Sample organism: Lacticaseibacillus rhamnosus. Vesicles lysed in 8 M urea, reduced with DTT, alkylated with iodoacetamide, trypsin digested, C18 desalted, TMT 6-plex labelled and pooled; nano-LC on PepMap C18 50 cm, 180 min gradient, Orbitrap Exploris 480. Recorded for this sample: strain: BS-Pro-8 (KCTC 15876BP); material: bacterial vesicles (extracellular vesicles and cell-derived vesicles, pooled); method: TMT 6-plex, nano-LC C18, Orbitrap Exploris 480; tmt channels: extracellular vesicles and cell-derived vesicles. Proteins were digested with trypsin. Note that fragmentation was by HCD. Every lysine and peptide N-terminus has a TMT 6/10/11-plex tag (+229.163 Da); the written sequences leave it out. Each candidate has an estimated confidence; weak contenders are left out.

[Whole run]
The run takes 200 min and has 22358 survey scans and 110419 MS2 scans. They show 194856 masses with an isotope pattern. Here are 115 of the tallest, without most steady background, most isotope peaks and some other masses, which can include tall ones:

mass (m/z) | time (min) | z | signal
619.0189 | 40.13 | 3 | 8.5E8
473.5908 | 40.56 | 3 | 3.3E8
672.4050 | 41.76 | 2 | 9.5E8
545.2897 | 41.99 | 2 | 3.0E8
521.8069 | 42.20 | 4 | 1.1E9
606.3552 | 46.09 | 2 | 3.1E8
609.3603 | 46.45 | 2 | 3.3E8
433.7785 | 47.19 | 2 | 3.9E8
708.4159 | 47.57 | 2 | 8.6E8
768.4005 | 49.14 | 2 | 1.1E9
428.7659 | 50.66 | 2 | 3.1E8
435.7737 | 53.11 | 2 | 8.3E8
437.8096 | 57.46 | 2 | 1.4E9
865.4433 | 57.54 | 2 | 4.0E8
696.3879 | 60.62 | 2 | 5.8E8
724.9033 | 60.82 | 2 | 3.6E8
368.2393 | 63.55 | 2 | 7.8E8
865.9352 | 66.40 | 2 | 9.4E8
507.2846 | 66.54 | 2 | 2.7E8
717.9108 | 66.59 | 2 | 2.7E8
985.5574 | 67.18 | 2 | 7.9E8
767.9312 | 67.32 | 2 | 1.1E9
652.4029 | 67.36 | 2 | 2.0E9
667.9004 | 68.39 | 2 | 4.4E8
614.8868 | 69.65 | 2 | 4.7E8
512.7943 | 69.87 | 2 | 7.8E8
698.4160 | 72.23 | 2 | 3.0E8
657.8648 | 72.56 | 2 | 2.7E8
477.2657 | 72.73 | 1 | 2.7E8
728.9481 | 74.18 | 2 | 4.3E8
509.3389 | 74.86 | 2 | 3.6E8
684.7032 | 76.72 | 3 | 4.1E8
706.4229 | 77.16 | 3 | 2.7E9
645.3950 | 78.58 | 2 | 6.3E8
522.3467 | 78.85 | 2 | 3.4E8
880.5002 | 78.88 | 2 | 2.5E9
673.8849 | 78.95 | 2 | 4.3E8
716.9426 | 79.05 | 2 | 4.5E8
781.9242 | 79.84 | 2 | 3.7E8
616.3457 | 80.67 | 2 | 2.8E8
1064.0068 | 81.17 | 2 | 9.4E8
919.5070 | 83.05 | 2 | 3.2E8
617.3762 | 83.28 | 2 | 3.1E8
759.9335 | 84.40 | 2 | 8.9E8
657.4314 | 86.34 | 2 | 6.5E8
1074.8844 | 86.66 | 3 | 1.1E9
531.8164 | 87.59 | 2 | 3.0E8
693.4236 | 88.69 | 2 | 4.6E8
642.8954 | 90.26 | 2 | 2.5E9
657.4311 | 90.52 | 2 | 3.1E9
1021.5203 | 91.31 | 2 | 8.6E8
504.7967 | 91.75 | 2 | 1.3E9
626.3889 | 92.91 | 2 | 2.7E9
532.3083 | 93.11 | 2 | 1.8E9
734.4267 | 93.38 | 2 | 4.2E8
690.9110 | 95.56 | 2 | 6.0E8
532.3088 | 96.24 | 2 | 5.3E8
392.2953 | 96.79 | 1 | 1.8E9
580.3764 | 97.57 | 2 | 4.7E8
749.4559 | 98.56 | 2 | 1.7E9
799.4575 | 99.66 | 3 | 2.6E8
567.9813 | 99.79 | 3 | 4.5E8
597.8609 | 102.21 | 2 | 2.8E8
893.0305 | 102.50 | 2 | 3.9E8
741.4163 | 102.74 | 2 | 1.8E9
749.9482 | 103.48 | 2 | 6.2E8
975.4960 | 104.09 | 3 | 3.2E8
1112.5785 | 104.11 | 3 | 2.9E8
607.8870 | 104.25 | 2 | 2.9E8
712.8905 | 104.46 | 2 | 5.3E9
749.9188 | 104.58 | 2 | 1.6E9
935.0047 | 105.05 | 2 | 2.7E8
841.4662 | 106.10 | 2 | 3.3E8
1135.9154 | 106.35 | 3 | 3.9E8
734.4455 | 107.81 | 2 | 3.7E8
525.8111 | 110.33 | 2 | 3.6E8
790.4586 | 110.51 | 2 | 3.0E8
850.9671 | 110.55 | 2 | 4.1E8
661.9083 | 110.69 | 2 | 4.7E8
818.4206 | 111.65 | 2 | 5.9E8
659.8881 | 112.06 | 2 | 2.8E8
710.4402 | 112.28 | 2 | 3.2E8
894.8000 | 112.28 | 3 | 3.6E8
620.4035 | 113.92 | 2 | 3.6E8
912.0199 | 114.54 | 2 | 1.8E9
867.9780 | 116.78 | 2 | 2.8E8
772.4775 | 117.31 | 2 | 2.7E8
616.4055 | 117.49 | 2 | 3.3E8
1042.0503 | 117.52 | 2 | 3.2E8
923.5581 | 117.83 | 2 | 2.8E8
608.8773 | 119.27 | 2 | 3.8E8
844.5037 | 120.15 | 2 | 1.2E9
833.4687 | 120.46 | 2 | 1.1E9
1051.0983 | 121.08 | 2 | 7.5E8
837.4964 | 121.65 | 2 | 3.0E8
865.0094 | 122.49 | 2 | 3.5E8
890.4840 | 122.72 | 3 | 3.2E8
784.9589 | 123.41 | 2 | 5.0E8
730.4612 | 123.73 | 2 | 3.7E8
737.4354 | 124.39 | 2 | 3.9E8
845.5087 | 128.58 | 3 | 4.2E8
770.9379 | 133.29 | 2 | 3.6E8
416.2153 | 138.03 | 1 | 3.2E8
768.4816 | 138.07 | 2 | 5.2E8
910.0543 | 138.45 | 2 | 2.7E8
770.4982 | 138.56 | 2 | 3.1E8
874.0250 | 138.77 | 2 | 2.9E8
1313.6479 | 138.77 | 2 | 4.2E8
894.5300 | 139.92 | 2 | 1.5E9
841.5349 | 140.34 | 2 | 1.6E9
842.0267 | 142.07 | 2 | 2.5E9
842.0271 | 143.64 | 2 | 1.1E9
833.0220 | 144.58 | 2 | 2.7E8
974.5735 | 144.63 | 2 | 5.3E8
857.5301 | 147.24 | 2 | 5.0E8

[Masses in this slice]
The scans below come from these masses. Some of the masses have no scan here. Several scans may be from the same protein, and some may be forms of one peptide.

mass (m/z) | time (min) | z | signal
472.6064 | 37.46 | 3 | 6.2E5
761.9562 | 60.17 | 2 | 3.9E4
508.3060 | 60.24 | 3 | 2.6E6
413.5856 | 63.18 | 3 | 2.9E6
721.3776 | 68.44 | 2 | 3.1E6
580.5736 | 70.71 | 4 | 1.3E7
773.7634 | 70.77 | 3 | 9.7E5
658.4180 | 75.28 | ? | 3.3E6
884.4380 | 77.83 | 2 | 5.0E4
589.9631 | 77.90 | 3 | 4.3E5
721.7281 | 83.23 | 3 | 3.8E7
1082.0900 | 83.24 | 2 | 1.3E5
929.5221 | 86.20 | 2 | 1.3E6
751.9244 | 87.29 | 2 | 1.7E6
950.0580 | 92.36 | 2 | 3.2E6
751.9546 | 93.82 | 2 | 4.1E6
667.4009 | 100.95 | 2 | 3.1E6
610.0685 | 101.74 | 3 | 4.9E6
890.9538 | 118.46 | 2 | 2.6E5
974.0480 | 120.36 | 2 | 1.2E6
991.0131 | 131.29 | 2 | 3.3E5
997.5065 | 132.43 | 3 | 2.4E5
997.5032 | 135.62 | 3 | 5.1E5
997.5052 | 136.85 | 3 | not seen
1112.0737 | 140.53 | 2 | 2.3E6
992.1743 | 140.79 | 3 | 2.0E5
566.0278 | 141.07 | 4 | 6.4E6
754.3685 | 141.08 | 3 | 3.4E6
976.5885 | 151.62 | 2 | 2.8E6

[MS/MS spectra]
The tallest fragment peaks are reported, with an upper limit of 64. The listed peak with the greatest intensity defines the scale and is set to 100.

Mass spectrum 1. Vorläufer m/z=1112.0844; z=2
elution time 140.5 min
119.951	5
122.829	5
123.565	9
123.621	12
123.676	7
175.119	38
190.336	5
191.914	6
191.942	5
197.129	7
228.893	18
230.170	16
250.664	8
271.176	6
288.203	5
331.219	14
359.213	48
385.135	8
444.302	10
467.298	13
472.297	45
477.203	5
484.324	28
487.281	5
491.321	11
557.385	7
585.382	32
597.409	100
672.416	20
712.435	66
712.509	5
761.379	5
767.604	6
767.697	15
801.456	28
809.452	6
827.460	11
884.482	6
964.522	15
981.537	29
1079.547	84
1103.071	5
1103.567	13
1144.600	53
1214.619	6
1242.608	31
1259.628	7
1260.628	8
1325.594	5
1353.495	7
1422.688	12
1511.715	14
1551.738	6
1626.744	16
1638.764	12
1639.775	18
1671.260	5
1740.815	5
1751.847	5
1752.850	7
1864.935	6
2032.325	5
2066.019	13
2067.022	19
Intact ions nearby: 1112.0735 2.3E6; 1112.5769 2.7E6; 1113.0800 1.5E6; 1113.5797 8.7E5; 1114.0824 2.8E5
Peak assignments: y1 +R at 175.119, y2 +L at 288.203, y4 +PV at 484.324, y5 +I at 597.409, y6 +D at 712.435, y7 +D at 827.460, y8 +G at 884.482, y9 +P at 981.537, y10 +Y at 1144.600, y11 +D at 1259.628, y12 +Y at 1422.688, y13 +E at 1551.738, y14 +S at 1638.764, y15 +L at 1751.847, y16 +L at 1864.935, b1 +E at 359.213, b2 +L at 472.297, b3 +L at 585.382, b4 +S at 672.416, b5 +E at 801.456, b6 +Y at 964.522, b7 +D at 1079.547, b8 +Y at 1242.608, b11 +PGD at 1511.715, b12 +D at 1626.744, y2-NH3 at 271.176, y4-NH3 at 467.298, y7-H2O at 809.452, a1 at 331.219, a2 at 444.302, a3 at 557.385, a8 at 1214.619, p-H2O²⁺ at 1103.071, p-NH3²⁺ at 1103.567, internal PV at 197.129, internal PGDD at 385.135, whole tag at 230.170, y11 iso1 at 1260.628, y14 iso1 at 1639.775, y15 iso1 at 1752.850
ID: ELLSEYDYPGDDIPVLR
Estimated confidence: 90%
Runners-up: -
From: Elongation factor Tu (tuf, A0A0D6UBJ9)

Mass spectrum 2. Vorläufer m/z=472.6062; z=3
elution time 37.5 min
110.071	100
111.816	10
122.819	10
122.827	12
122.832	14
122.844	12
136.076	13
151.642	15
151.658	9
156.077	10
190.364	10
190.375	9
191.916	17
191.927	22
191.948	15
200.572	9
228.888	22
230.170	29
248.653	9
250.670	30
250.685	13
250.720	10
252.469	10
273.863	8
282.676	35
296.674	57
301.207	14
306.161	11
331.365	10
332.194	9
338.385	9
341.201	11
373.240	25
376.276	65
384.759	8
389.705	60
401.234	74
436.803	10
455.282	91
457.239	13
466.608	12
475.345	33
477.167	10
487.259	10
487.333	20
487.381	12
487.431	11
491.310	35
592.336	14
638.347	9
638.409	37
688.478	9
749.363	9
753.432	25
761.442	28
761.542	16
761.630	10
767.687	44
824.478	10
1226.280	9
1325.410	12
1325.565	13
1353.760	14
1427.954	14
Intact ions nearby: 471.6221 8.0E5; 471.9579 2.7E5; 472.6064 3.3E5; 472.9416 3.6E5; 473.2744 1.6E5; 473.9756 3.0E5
Peak assignments: y1 +K at 376.276, y2 +V at 475.345, y3 +Y at 638.409, y4 +D at 753.432, y5 +A at 824.478, b1 +A at 301.207, b3 +PG at 455.282, b4 +H at 592.336, b4²⁺ at 296.674, b5²⁺ +A at 332.194, b6²⁺ +D at 389.705, p-H2O³⁺ at 466.608, H immonium at 110.071, Y immonium at 136.076, whole tag at 230.170
ID: APGHADYVK
Estimated confidence: 99%
Runners-up: -
From: Elongation factor Tu (tuf, A0A0D6UBJ9)

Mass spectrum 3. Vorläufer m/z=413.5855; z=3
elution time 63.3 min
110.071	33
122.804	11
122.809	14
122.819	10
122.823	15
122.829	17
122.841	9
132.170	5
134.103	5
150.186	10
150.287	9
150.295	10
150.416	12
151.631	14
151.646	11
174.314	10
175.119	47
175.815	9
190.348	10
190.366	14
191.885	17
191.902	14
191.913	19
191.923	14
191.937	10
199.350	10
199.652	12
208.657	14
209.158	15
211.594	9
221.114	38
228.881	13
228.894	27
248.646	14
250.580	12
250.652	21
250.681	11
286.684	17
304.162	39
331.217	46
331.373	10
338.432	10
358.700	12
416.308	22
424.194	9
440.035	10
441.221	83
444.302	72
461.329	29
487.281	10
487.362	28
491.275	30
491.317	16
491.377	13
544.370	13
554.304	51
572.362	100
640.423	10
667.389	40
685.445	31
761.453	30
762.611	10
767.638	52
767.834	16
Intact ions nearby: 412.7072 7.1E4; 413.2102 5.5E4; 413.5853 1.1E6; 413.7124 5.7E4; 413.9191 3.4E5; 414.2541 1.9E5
Peak assignments: y1 +R at 175.119, y2 +E at 304.162, y3 +H at 441.221, y3²⁺ at 221.114, y4 +L at 554.304, y5 +L at 667.389, b1 +T at 331.217, b2 +I at 444.302, b3 +Q at 572.362, b4 +L at 685.445, y3-NH3 at 424.194, a2 at 416.308, a3 at 544.370, H immonium at 110.071
ID: TIQLLHER
Estimated confidence: 99%
Runners-up: -
From: Phosphatidylglycerophosphatase A (BWR10_03795, A0A0E3CMW7)

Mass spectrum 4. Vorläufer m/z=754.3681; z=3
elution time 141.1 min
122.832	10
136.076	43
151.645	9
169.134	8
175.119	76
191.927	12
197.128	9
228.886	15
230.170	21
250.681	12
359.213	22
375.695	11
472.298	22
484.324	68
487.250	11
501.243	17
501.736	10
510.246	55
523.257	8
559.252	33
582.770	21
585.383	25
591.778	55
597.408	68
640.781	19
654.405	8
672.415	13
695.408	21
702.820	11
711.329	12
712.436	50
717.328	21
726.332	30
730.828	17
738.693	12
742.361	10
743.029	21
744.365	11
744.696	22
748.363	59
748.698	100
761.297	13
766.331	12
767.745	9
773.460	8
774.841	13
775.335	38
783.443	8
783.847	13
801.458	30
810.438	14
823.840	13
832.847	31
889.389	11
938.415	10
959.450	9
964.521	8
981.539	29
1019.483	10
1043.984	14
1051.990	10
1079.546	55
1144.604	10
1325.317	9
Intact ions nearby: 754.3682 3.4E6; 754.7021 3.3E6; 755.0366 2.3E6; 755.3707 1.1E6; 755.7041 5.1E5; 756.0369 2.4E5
Relative to scan 1, the neutral mass is about 37.93 Da heavier. Shared peaks include that scan's b4, b5, b6, b7, y1, y4, y5 and y6. Moved by the same mass: that scan's y9 to 1019.483.
Peak assignments: y1 +R at 175.119, y4 +PVL at 484.324, y5 +I at 597.408, y6 +D at 712.436, y9 +PGD[Cation:Ca] at 1019.483, y9²⁺ at 510.246, y10²⁺ +Y at 591.778, y12²⁺ +YD at 730.828, b1 +E at 359.213, b2 +L at 472.298, b3 +L at 585.383, b4 +S at 672.415, b5 +E at 801.458, b6 +Y at 964.521, b7 +D at 1079.546, y6-NH3 at 695.408, y9-H2O²⁺ at 501.243, y9-NH3²⁺ at 501.736, y10-H2O²⁺ at 582.770, y11-NH3²⁺ at 640.781, b4-H2O at 654.405, b5-H2O at 783.443, a5 at 773.460, p-H2O³⁺ at 748.363, p-NH3³⁺ at 748.698, internal PV-CO at 169.134, internal PV at 197.128, Y immonium at 136.076, whole tag at 230.170
ID: ELLSEYDYPGDDIPVLR and a calcium ion in place of two protons (+37.947 Da), position not fixed by the fragments
Estimated confidence: 90%
Runners-up: -
From: Elongation factor Tu (tuf, A0A0D6UBJ9)

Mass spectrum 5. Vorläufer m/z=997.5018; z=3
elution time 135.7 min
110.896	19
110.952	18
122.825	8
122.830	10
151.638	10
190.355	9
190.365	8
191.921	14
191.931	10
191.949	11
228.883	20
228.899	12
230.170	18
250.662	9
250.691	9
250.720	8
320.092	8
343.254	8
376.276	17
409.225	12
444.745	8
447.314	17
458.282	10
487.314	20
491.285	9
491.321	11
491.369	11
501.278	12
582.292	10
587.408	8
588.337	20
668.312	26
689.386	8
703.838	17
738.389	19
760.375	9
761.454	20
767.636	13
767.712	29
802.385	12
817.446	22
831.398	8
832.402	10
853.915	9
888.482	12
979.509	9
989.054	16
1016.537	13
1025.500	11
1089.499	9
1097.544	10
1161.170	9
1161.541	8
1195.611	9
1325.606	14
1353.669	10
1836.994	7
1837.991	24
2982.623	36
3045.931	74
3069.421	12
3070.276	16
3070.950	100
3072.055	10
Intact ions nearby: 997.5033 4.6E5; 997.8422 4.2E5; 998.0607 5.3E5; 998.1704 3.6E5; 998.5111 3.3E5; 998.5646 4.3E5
Peak assignments: y4 at 501.278, y7 +GPM[Oxidation] at 802.385, y10 +ATD at 1089.499, b3 +NMI at 588.337, b4 +T at 689.386, b6 +GA at 817.446, b7 +A at 888.482, b8 +Q at 1016.537, y7-CH4SO at 738.389, y10-CH4SO at 1025.500, y12-CH4SO at 1195.611, whole tag at 230.170
ID: NMITGAAQM[Oxidation]DGAILVVAATDGPM[Oxidation]PQTR
Estimated confidence: 90%
Runners-up: -
From: Elongation factor Tu (tuf, A0A0D6UBJ9)

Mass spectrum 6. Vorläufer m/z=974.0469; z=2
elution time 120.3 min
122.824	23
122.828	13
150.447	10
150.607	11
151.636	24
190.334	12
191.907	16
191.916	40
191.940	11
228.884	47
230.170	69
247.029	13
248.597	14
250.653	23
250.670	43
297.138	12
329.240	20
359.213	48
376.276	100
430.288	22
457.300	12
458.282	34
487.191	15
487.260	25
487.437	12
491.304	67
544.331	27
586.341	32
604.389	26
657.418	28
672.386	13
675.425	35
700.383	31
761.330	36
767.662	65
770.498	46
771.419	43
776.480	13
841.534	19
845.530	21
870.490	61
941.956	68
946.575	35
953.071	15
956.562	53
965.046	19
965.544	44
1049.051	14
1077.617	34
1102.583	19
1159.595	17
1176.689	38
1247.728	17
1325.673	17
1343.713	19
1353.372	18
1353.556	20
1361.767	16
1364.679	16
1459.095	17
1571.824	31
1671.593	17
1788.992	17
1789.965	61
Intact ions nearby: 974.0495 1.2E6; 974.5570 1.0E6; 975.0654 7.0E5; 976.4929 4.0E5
Peak assignments: y1 +K at 376.276, y2 +D at 491.304, y3 +L at 604.389, y4 +A at 675.425, y6 +GI at 845.530, y7 +T at 946.575, y8 +M at 1077.617, y9 +V at 1176.689, y10 +A at 1247.728, y11 +N at 1361.767, b1 +E at 359.213, b2 +V at 458.282, b3 +Q at 586.341, b4 +N at 700.383, b5 +A at 771.419, b6 +V at 870.490, b8 +MT at 1102.583, b9 +G at 1159.595, b11 +IA at 1343.713, b13 +LD at 1571.824, y4-H2O at 657.418, y5-H2O at 770.498, y11-H2O²⁺ at 672.386, a2 at 430.288, p-H2O²⁺ at 965.046, p-NH3²⁺ at 965.544, whole tag at 230.170
ID: EVQNAVMTGIALDK
Estimated confidence: 90%
Runners-up: -
From: Phosphatidylglycerophosphatase A (BWR10_03795, A0A0E3CMW7)

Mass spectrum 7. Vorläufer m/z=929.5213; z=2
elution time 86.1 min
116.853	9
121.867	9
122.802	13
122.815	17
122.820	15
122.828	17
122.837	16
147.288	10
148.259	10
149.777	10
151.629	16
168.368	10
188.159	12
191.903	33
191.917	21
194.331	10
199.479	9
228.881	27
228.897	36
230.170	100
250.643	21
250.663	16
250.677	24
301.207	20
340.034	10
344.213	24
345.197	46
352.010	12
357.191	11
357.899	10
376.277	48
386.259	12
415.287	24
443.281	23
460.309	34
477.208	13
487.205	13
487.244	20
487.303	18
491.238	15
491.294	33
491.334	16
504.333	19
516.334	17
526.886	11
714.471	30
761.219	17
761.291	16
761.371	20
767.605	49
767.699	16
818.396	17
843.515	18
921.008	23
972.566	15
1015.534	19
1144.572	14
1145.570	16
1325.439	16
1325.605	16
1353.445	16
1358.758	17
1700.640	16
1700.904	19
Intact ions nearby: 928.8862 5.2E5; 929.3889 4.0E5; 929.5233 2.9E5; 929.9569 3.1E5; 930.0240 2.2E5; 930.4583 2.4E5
Peak assignments: y1 +K at 376.277, y2 +Q at 504.333, y4 +PL at 714.471, y5 +E at 843.515, y6 +E at 972.566, b1 +A at 301.207, b8 at 1015.534, b9 +E at 1144.572, y2-NH3 at 487.303, p-NH3²⁺ at 921.008, whole tag at 230.170, b9 iso1 at 1145.570
ID: AAEANSLEEPLQK
Estimated confidence: 98%
Runners-up: -
From: Phosphatidylglycerophosphatase A (BWR10_03795, A0A0E3CMW7)

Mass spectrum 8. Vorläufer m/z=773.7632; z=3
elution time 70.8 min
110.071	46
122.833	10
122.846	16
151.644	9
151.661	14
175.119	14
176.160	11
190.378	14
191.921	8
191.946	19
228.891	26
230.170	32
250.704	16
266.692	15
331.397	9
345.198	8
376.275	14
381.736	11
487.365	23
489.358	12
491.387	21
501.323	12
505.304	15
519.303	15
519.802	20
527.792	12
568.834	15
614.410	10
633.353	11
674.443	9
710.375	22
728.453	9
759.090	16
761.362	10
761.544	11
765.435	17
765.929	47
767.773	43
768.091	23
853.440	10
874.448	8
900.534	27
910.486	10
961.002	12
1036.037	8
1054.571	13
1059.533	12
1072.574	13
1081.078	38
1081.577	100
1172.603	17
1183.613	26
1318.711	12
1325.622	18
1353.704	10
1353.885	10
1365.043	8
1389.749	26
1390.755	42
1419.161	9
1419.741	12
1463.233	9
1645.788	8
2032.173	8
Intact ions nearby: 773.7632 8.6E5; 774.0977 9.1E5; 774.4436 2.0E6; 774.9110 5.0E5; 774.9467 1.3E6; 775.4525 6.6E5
Peak assignments: y1 +R at 175.119, y2²⁺ +K at 266.692, y4²⁺ +TE at 381.736, y6 +YE at 1054.571, y6²⁺ at 527.792, y7 +E at 1183.613, y9 +HV at 1419.741, y9²⁺ at 710.375, y12²⁺ +NTA at 853.440, b3 +GIT at 501.323, b4 +I at 614.410, b5 +N at 728.453, b7 +TA at 900.534, b8²⁺ +H at 519.303, b9²⁺ +V at 568.834, b10²⁺ +E at 633.353, p-NH3³⁺ at 768.091, H immonium at 110.071, whole tag at 230.170
ID: GITINTAHVEYETEKR
Estimated confidence: 99%
Runners-up: -
From: Elongation factor Tu (tuf, A0A0D6UBJ9)
Apparently also in the isolation window: DNSTNINALK/2 at m/z 774.44, with y1 at 376.275, y2 at 489.358, y4 at 674.443, b5 at 761.362, b6 at 874.448, b8 at 1059.533, b9 at 1172.603

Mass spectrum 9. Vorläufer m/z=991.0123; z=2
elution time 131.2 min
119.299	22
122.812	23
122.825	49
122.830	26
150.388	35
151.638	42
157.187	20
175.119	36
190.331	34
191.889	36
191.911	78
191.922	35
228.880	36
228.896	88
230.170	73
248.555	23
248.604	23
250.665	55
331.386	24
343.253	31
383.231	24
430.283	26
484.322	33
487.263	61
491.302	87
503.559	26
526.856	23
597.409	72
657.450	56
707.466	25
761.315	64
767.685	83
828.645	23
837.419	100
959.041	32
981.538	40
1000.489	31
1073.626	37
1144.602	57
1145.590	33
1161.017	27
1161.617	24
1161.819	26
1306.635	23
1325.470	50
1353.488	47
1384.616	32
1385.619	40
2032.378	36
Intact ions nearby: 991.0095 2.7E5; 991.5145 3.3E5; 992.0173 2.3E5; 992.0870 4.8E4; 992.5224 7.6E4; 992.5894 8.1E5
Compared with scan 1, the neutral mass is about 242.14 Da lighter. Shared peaks include scan 1's y1, y4, y5, y9 and y10. Shifted by that mass: that scan's b4 to 430.283 (b2 here), b7 to 837.419 (b5 here), b12 to 1384.616 (b10 here).
Peak assignments: y1 +R at 175.119, y4 +PVL at 484.322, y5 +I at 597.409, y9 at 981.538, y10 +Y at 1144.602, b1 +L at 343.253, b2 +S at 430.283, b5 +EYD at 837.419, b6 +Y at 1000.489, b10 at 1384.616, whole tag at 230.170, b10 iso1 at 1385.619
ID: LSEYDYPGDDIPVLR
Estimated confidence: 99%
Runners-up: -
From: Elongation factor Tu (tuf, A0A0D6UBJ9)

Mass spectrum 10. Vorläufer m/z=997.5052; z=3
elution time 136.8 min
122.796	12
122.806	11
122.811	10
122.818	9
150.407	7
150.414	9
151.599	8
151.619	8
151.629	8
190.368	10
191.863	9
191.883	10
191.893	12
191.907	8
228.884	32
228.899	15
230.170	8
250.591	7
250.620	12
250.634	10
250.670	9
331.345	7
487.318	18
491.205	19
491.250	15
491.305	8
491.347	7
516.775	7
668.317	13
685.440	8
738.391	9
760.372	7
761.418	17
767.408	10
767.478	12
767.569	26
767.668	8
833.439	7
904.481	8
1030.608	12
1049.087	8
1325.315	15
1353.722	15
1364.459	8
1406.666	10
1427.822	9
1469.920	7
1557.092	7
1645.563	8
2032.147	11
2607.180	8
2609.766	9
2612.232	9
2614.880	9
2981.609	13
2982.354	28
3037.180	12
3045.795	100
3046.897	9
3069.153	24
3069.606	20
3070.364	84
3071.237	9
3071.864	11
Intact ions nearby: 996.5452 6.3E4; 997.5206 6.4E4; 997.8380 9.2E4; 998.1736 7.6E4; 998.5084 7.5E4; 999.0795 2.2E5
Peak assignments: b2 +NM[Oxidation] at 491.250, b6 at 833.439, b7 +A at 904.481, b12 at 1406.666, y7-CH4SO at 738.391, whole tag at 230.170
ID: NM[Oxidation]ITGAAQMDGAILVVAATDGPM[Oxidation]PQTR
Estimated confidence: 60%
Runners-up: -
From: Elongation factor Tu (tuf, A0A0D6UBJ9), if the peptide is right

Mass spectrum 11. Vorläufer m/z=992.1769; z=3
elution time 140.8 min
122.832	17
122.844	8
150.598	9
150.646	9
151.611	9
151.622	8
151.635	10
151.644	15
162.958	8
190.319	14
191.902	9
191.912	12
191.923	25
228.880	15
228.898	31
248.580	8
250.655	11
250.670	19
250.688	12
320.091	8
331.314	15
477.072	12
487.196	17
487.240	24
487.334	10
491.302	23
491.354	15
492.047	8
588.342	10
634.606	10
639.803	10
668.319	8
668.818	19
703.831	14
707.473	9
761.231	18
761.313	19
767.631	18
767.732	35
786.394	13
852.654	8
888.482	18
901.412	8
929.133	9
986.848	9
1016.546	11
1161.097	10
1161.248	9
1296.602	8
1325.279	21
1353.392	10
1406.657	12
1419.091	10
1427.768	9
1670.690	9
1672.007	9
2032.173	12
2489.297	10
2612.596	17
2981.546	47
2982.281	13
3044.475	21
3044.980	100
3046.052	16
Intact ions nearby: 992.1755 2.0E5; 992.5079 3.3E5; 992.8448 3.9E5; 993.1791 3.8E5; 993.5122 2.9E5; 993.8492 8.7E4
Compared with scan 5, this peptide measures about 15.97 Da lighter. Shared peaks include that scan's b3, b7 and b8. Moved by the same mass: scan 5's y7 to 786.394.
Peak assignments: y7 at 786.394, y8 +D at 901.412, b3 +NMI at 588.342, b7 at 888.482, b8 +Q at 1016.546, b12 at 1406.657
ID: NMITGAAQM[Oxidation]DGAILVVAATDGPMPQTR
Estimated confidence: 60%
Runners-up: -
From: Elongation factor Tu (tuf, A0A0D6UBJ9), if the peptide is right

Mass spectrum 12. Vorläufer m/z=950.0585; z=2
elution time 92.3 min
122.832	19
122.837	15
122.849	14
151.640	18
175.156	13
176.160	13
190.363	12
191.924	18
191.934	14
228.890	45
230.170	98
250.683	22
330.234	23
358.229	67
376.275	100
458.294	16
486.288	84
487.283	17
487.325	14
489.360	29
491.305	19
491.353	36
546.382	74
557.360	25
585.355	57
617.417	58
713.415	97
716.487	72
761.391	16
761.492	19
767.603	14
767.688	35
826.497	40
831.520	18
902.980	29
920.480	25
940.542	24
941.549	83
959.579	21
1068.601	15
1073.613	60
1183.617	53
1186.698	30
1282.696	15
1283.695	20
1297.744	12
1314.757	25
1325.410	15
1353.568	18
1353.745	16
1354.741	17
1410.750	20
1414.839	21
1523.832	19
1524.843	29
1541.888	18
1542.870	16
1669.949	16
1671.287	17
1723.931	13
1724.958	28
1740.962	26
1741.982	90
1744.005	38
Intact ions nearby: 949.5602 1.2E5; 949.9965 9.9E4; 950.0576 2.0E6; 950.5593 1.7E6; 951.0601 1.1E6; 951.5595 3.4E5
Peak assignments: y1 +K at 376.275, y2 +L at 489.360, y3 +G at 546.382, y4 +A at 617.417, y5 +V at 716.487, y6 +D at 831.520, y7 +Q at 959.579, y8 +N at 1073.613, y9 +I at 1186.698, y10 +Q at 1314.757, y12 +QV at 1541.888, b1 +Q at 358.229, b2 +Q at 486.288, b3 +V at 585.355, b4 +Q at 713.415, b5 +I at 826.497, b6 +N at 940.542, b7 +Q at 1068.601, b8 +D at 1183.617, b9 +V at 1282.696, b10 +A at 1353.745, b11 +G at 1410.750, b12 +L at 1523.832, y10-NH3 at 1297.744, a1 at 330.234, a2 at 458.294, a3 at 557.360, p-NH3²⁺ at 941.549, whole tag at 230.170, b9 iso1 at 1283.695, b10 iso1 at 1354.741, b12 iso1 at 1524.843
ID: QQVQINQDVAGLK
Estimated confidence: 99%
Runners-up: -
From: Septation ring formation regulator EzrA (ezrA, A0AAX0K4W2)

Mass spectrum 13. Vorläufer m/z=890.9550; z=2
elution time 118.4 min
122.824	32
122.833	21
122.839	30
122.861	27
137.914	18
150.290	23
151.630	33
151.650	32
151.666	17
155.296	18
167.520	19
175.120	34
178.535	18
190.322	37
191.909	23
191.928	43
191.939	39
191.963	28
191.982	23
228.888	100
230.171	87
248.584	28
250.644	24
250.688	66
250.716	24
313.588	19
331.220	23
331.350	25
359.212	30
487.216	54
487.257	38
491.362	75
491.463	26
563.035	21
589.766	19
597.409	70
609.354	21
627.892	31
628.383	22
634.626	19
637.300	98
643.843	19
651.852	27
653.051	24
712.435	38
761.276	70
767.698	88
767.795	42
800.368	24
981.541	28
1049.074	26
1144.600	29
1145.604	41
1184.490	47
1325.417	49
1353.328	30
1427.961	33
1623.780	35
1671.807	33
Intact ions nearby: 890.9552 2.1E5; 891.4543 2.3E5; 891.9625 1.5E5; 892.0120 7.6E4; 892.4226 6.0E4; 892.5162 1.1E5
Against scan 9, the neutral mass is about 200.11 Da lighter. Recurring here: that scan's y1, y5, y9 and y10. Moved by the same mass: scan 9's b5 to 637.300 (b3 here), b6 to 800.368 (b4 here), b10 to 1184.490 (b8 here).
Peak assignments: y1 +R at 175.120, y5 at 597.409, y6 +D at 712.435, y9 +PGD at 981.541, y10 +Y at 1144.600, b1 +E at 359.212, b3 +YD at 637.300, b4 +Y at 800.368, b8 at 1184.490, a1 at 331.220, whole tag at 230.171, y10 iso1 at 1145.604
ID: EYDYPGDDIPVLR
Estimated confidence: 99%
Runners-up: -
From: Elongation factor Tu (tuf, A0A0D6UBJ9)

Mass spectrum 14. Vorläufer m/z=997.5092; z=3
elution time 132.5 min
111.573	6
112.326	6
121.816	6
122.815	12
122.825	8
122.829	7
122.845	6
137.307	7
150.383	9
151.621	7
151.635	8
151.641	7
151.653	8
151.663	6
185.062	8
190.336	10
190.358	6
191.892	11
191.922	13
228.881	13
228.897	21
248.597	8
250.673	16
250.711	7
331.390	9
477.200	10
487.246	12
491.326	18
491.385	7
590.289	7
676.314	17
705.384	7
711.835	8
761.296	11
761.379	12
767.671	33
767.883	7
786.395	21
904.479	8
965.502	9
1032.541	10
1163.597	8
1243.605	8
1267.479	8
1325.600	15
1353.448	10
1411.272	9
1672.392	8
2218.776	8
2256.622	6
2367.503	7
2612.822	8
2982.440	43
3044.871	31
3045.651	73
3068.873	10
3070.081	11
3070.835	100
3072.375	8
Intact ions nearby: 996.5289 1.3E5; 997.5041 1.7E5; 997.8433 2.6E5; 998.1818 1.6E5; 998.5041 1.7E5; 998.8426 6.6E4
Peak assignments: y7 at 786.395, y12 at 1243.605, b4 at 705.384, b7 +GAA at 904.479, b8 +Q at 1032.541
ID: NM[Oxidation]ITGAAQM[Oxidation]DGAILVVAATDGPMPQTR
Estimated confidence: 60%
Runners-up: -
From: Elongation factor Tu (tuf, A0A0D6UBJ9), if the peptide is right

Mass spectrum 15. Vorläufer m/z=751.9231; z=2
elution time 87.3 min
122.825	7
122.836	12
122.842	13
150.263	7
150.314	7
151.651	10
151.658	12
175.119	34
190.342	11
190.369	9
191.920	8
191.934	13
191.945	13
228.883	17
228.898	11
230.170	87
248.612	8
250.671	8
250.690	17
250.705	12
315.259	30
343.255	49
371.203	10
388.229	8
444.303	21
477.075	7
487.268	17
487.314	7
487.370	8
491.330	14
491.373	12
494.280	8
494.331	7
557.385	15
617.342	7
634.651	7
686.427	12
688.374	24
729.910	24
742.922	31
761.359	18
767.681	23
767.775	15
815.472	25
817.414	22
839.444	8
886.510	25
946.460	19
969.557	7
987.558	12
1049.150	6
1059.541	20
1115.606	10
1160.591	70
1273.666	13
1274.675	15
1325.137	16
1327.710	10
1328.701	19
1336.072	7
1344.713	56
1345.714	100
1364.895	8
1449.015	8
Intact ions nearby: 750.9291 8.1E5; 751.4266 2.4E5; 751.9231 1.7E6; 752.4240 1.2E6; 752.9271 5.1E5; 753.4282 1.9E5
Peak assignments: y1 +R at 175.119, y3 +NV at 388.229, y5 +TQ at 617.342, y6 +A at 688.374, y7 +E at 817.414, y8 +E at 946.460, y9 +I at 1059.541, y10 +T at 1160.591, b1 +L at 343.255, b2 +T at 444.303, b3 +I at 557.385, b4 +E at 686.427, b5 +E at 815.472, b6 +A at 886.510, b7 +T at 987.558, b8 +Q at 1115.606, y3-NH3 at 371.203, b7-H2O at 969.557, a1 at 315.259, p-H2O²⁺ at 742.922, whole tag at 230.170
ID: LTIEEATQNVR
Estimated confidence: 99%
Runners-up: -
From: Phosphatidylglycerophosphatase A (BWR10_03795, A0A0E3CMW7)

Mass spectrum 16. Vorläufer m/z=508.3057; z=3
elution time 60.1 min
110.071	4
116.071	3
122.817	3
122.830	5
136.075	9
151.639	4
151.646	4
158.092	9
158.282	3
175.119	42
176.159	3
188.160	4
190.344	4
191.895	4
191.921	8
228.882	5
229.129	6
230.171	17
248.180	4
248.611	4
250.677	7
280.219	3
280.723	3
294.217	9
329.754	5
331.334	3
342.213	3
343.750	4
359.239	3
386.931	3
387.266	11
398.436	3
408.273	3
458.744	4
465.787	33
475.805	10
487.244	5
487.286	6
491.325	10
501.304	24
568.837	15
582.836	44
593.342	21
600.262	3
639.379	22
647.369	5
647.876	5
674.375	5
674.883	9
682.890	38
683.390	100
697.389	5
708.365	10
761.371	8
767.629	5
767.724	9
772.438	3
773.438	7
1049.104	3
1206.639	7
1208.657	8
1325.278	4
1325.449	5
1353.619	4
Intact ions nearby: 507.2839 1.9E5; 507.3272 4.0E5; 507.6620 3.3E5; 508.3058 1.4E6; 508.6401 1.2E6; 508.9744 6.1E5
Peak assignments: y1 +R at 175.119, y3 +LA at 359.239, y5 +AY at 593.342, y6 +D at 708.365, b1²⁺ +K at 294.217, b2²⁺ +V at 343.750, b3²⁺ +E at 408.273, b4²⁺ +D at 465.787, b5²⁺ +A at 501.304, b6²⁺ +Y at 582.836, b7²⁺ +L at 639.379, y1-NH3 at 158.092, y2-NH3 at 229.129, y3-NH3 at 342.213, Y immonium at 136.075, whole tag at 230.171
ID: KVEDAYLAR
Estimated confidence: 99%
Runners-up: -
From: Septation ring formation regulator EzrA (ezrA, A0AAX0K4W2)

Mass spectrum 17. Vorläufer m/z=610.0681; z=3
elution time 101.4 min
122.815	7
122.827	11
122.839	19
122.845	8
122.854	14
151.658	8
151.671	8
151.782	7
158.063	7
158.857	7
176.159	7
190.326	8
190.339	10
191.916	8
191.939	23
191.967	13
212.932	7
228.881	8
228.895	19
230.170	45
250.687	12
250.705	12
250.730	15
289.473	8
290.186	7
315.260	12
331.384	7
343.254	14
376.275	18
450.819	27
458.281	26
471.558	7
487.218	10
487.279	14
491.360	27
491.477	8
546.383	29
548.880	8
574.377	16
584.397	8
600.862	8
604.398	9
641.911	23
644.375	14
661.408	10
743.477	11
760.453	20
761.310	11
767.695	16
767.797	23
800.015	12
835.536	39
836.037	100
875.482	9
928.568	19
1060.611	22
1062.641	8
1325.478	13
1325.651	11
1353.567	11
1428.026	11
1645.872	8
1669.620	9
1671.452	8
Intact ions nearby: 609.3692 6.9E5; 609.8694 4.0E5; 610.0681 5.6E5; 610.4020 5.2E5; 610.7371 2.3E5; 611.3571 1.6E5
Peak assignments: y1 +K at 376.275, y3 +AV at 546.383, y4 +D at 661.408, y7 +PVA at 928.568, y10²⁺ +TVK at 743.477, b1 +I at 343.254, b4²⁺ +TVK at 450.819, b6²⁺ +PV at 548.880, b7²⁺ +A at 584.397, b8²⁺ +D at 641.911, a1 at 315.260, p-NH3³⁺ at 604.398, whole tag at 230.170
ID: ITVKPVADAVK
Estimated confidence: 99%
Runners-up: -
From: Septation ring formation regulator EzrA (ezrA, A0AAX0K4W2)

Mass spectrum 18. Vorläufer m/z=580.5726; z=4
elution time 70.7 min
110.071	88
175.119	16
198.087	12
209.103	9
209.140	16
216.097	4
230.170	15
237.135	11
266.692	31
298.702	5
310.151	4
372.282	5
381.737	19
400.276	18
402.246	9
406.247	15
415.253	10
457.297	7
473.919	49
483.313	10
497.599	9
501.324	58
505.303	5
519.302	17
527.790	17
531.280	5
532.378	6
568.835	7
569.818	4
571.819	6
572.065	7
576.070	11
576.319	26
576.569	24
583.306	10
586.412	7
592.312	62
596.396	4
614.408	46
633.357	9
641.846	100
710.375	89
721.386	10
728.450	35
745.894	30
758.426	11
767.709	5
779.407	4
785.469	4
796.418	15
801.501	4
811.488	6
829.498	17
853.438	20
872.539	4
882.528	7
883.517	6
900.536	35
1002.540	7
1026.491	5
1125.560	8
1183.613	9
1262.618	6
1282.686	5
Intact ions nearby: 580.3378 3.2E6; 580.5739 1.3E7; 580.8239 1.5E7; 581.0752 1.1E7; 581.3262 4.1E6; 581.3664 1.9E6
Same neutral mass as scan 8, at another charge and at about the same time. The peaks in common include that scan's b10²⁺, y1, y2²⁺, y4²⁺, y6²⁺, y7, y9²⁺ and y12²⁺.
Peak assignments: y1 +R at 175.119, y2 +K at 532.378, y2²⁺ at 266.692, y4²⁺ +TE at 381.737, y6²⁺ +YE at 527.790, y7 +E at 1183.613, y7²⁺ at 592.312, y8 +V at 1282.686, y8²⁺ at 641.846, y9²⁺ +H at 710.375, y9³⁺ at 473.919, y10²⁺ +A at 745.894, y10³⁺ at 497.599, y11²⁺ +T at 796.418, y11³⁺ at 531.280, y12²⁺ +N at 853.438, b2 +GI at 400.276, b3 +T at 501.324, b4 +I at 614.408, b5 +N at 728.450, b6 +T at 829.498, b7 +A at 900.536, b8²⁺ +H at 519.302, b9²⁺ +V at 568.835, b10²⁺ +E at 633.357, b12²⁺ +YE at 779.407, y7-H2O²⁺ at 583.306, b3-H2O at 483.313, b4-H2O at 596.396, b6-H2O at 811.488, b7-H2O at 882.528, b7-NH3 at 883.517, a2 at 372.282, a4 at 586.412, a6 at 801.501, a7 at 872.539, p-H2O⁴⁺ at 576.070, p-NH3⁴⁺ at 576.319, internal NT-H2O at 198.087, internal AH at 209.103, internal HV-CO at 209.140, internal NT at 216.097, internal HV at 237.135, internal TAH at 310.151, H immonium at 110.071, whole tag at 230.170, p-NH3⁴⁺ iso1 at 576.569
ID: GITINTAHVEYETEKR
Estimated confidence: 99%
Runners-up: -
From: Elongation factor Tu (tuf, A0A0D6UBJ9)

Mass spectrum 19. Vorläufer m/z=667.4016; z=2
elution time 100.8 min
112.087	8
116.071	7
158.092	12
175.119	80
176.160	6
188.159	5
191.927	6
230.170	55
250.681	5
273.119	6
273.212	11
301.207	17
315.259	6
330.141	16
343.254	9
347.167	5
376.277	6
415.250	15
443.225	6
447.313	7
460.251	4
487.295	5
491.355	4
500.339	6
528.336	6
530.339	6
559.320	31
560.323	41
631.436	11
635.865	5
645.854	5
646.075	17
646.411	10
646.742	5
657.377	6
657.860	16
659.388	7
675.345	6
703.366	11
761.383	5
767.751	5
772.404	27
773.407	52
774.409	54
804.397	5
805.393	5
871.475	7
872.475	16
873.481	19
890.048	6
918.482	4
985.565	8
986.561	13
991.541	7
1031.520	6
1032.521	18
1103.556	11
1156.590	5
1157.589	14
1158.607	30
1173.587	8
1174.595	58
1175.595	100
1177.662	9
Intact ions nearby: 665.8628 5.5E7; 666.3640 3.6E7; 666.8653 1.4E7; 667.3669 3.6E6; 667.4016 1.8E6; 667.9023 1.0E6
Peak assignments: y1 +K at 376.277, y2 +A at 447.313, y4 +AI at 631.436, y7 +NMD at 991.541, b1 +I at 343.254, b4 +NMD at 703.366, b5 +A at 774.409, a1 at 315.259, whole tag at 230.170
ID: INMDAIAK
Estimated confidence: 90%
Runners-up: -
From: Septation ring formation regulator EzrA (ezrA, A0AAX0K4W2)
Apparently also in the isolation window: ANIEDVLGDR/2 at m/z 665.86, with y1 at 175.119, y3 at 347.167, b2 at 415.250, y4 at 460.251, b3 at 528.336, y5 at 559.320, b4 at 657.377, b5 at 772.404, b6 at 871.475

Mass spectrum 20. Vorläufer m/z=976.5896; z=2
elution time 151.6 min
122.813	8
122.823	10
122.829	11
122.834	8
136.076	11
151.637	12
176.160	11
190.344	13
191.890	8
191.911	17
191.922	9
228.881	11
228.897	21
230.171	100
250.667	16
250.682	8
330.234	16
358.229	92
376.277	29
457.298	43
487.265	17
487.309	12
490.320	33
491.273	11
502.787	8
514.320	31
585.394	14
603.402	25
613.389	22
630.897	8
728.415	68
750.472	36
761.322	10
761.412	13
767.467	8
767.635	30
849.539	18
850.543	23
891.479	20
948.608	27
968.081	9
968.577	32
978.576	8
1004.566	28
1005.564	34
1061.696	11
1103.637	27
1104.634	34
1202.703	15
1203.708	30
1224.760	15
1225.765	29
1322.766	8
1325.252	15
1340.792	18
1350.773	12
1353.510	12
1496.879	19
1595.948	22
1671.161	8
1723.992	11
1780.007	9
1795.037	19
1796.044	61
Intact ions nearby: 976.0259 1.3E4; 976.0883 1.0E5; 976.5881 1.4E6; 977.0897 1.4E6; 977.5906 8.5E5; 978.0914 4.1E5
Peak assignments: y1 +K at 376.277, y2 +N at 490.320, y3 +L at 603.402, y4 +F at 750.472, y5 +V at 849.539, y6 +V at 948.608, y7 +I at 1061.696, y8 +Y at 1224.760, b1 +Q at 358.229, b2 +V at 457.298, b3 +G at 514.320, b4 +V at 613.389, b5 +D at 728.415, b6 +Y at 891.479, b7 +I at 1004.566, b8 +V at 1103.637, b9 +V at 1202.703, y3-H2O at 585.394, y9-NH3 at 1322.766, a1 at 330.234, p-NH3²⁺ at 968.081, Y immonium at 136.076, whole tag at 230.171, b7 iso1 at 1005.564, b8 iso1 at 1104.634
ID: QVGVDYIVVFLNK
Estimated confidence: 99%
Runners-up: -
From: Elongation factor Tu (tuf, A0A0D6UBJ9)

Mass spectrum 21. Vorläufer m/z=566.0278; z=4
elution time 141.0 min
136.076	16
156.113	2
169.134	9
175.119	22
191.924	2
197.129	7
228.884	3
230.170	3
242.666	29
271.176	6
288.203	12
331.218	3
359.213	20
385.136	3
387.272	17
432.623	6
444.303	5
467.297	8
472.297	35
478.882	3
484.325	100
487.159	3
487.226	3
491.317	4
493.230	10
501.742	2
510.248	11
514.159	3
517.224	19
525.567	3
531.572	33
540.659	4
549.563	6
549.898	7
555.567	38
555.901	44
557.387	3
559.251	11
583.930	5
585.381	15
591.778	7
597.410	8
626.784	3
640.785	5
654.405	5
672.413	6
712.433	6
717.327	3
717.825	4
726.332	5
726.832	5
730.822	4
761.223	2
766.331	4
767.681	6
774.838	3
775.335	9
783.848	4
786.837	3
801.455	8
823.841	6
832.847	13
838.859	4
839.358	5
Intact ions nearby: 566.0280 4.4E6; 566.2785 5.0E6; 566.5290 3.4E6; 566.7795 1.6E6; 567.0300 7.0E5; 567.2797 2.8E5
Same neutral mass as scan 4, at another charge and at about the same time. Recurring here: scan 4's b5, y1, y4, y5, y6, y9²⁺, y10²⁺ and y12²⁺.
Peak assignments: y1 +R at 175.119, y2 +L at 288.203, y3 +V at 387.272, y4 +P at 484.325, y4²⁺ at 242.666, y5 +I at 597.410, y6 +D at 712.433, y9²⁺ +PGD[Cation:Ca] at 510.248, y10²⁺ +Y at 591.778, y12²⁺ +YD at 730.822, y14²⁺ +SE at 838.859, b1 +E at 359.213, b2 +L at 472.297, b3 +L at 585.381, b4 +S at 672.413, b5 +E at 801.455, y2-NH3 at 271.176, y4-NH3 at 467.297, y13-NH3²⁺ at 786.837, b4-H2O at 654.405, a1 at 331.218, a2 at 444.303, a3 at 557.387, internal PV-CO at 169.134, internal PV at 197.129, internal LSEY at 493.230, Y immonium at 136.076, whole tag at 230.170, y14²⁺ iso1 at 839.358
ID: ELLSEYDYPGDDIPVLR plus a calcium ion in place of two protons (+37.947 Da), site not determined
Estimated confidence: 90%
Runners-up: -
From: Elongation factor Tu (tuf, A0A0D6UBJ9)

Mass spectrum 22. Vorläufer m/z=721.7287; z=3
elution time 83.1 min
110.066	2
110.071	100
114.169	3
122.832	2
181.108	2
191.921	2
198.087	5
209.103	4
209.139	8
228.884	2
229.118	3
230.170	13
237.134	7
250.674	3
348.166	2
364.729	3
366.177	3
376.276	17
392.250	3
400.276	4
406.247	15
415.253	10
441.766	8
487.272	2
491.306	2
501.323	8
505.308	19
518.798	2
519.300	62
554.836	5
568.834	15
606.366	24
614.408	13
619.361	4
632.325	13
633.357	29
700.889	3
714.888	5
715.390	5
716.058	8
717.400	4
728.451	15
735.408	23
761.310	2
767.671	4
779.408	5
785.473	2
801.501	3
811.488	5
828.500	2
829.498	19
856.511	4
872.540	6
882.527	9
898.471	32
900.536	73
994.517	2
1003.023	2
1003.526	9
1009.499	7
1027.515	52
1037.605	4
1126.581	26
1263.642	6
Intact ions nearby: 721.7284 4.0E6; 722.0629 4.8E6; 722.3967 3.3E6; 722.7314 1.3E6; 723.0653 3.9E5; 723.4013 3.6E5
Compared with scan 18, this peptide measures about 156.10 Da lighter. Recurring here: scan 18's b4, b5, b6, b7, b8²⁺, b9²⁺, b10²⁺ and b12²⁺. Shifted by that mass, divided by the ion's charge: that scan's y2 to 376.276 (y1 here), y7 to 1027.515 (y6 here), y8 to 1126.581 (y7 here), y9²⁺ to 632.325 (y8²⁺ here).
Peak assignments: y1 +K at 376.276, y3 +TE at 606.366, y4 +E at 735.408, y5 +Y at 898.471, y6 +E at 1027.515, y7 +V at 1126.581, y8 +H at 1263.642, y8²⁺ at 632.325, b2 +GI at 400.276, b3 +T at 501.323, b4 +I at 614.408, b5 +N at 728.451, b6 +T at 829.498, b7 +A at 900.536, b8²⁺ +H at 519.300, b9²⁺ +V at 568.834, b10²⁺ +E at 633.357, b11²⁺ +Y at 714.888, b12²⁺ +E at 779.408, y4-H2O at 717.400, y6-H2O at 1009.499, b6-H2O at 811.488, b7-H2O at 882.527, a6 at 801.501, a7 at 872.540, p-NH3³⁺ at 716.058, internal AH-CO at 181.108, internal AH at 209.103, internal HV-CO at 209.139, internal VE at 229.118, internal HV at 237.134, internal HVE-H2O at 348.166, internal HVE at 366.177, H immonium at 110.071, whole tag at 230.170, b11²⁺ iso1 at 715.390
ID: GITINTAHVEYETEK
Estimated confidence: 99%
Runners-up: -
From: Elongation factor Tu (tuf, A0A0D6UBJ9)

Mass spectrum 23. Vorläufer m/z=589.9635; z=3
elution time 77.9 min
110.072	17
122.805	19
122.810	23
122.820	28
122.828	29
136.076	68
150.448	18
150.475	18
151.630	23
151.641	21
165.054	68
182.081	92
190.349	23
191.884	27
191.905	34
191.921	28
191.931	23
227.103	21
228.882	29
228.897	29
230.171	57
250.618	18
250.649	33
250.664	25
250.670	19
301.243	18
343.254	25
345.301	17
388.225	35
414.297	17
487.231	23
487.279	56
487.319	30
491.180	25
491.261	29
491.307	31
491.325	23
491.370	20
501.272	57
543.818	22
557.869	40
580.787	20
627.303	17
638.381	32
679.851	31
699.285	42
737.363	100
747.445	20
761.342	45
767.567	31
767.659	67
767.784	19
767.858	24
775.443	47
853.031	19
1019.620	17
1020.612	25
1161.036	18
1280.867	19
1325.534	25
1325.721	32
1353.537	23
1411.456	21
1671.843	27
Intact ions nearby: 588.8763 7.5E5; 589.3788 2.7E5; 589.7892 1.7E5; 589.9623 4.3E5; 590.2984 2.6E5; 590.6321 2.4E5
Peak assignments: y1 +Y at 182.081, b1 +L at 343.254, b2 +A at 414.297, b4 +HS at 638.381, b5 +H at 775.443, b5²⁺ at 388.225, b7²⁺ +PE at 501.272, b10²⁺ +IED at 679.851, b11²⁺ +D at 737.363, a5 at 747.445, internal PEIEDD at 699.285, H immonium at 110.072, Y immonium at 136.076, whole tag at 230.171
ID: LAHSHPEIEDDIY
Estimated confidence: 99%
Runners-up: -
From: Phosphatidylglycerophosphatase A (BWR10_03795, A0A0E3CMW7)

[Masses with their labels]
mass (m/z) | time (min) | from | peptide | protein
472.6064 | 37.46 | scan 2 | APGHADYVK | tuf
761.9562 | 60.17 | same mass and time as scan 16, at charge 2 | KVEDAYLAR | ezrA
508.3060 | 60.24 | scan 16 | KVEDAYLAR | ezrA
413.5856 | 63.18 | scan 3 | TIQLLHER | Phosphatidylglycerophosphatase A (A0A0E3CMW7)
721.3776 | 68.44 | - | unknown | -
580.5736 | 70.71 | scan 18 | GITINTAHVEYETEKR | tuf
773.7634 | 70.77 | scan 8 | GITINTAHVEYETEKR | tuf
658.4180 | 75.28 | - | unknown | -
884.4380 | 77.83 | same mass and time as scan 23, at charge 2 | LAHSHPEIEDDIY | Phosphatidylglycerophosphatase A (A0A0E3CMW7)
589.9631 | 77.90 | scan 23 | LAHSHPEIEDDIY | Phosphatidylglycerophosphatase A (A0A0E3CMW7)
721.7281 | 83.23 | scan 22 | GITINTAHVEYETEK | tuf
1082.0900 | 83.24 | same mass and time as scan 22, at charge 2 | GITINTAHVEYETEK | tuf
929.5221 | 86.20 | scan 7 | AAEANSLEEPLQK | Phosphatidylglycerophosphatase A (A0A0E3CMW7)
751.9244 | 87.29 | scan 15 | LTIEEATQNVR | Phosphatidylglycerophosphatase A (A0A0E3CMW7)
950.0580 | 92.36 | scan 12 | QQVQINQDVAGLK | ezrA
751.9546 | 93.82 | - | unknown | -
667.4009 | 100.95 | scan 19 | INMDAIAK | ezrA
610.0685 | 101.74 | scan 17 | ITVKPVADAVK | ezrA
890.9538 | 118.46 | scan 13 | EYDYPGDDIPVLR | tuf
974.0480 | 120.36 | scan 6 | EVQNAVMTGIALDK | Phosphatidylglycerophosphatase A (A0A0E3CMW7)
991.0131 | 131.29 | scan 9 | LSEYDYPGDDIPVLR | tuf
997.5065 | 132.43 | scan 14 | NM[Oxidation]ITGAAQM[Oxidation]DGAILVVAATDGPMPQTR (uncertain) | tuf, if the peptide is right
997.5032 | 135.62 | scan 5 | NMITGAAQM[Oxidation]DGAILVVAATDGPM[Oxidation]PQTR | tuf
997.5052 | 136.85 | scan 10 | NM[Oxidation]ITGAAQMDGAILVVAATDGPM[Oxidation]PQTR (uncertain) | tuf, if the peptide is right
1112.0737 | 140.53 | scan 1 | ELLSEYDYPGDDIPVLR | tuf
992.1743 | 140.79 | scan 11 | NMITGAAQM[Oxidation]DGAILVVAATDGPMPQTR (uncertain) | tuf, if the peptide is right
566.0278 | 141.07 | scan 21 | ELLSEYDYPGDDIPVLR and a calcium ion in place of two protons (+37.947 Da), position not fixed by the fragments | tuf
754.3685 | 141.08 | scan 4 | ELLSEYDYPGDDIPVLR with a calcium ion in place of two protons (+37.947 Da) (unlocalised) | tuf
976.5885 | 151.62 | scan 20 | QVGVDYIVVFLNK | tuf

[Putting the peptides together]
- Scans 1, 2, 4, 5, 8, 9, 13, 18, 20, 21 and 22: 8 peptides of Elongation factor Tu (tuf, A0A0D6UBJ9). These scans cover residues 61-76, 83-118, 126-138 and 157-173 of its 396 residues. Scans 10, 11 and 14 may belong here too.
- Scans 3, 6, 7, 15 and 23: 5 peptides of Phosphatidylglycerophosphatase A (BWR10_03795, A0A0E3CMW7). These scans cover residues 11-18, 40-50, 57-83 and 155-167 of its 167 residues.
- Scans 12, 16, 17 and 19: 4 peptides of Septation ring formation regulator EzrA (ezrA, A0AAX0K4W2). These scans cover residues 395-407, 466-473, 511-521 and 553-561 of its 567 residues.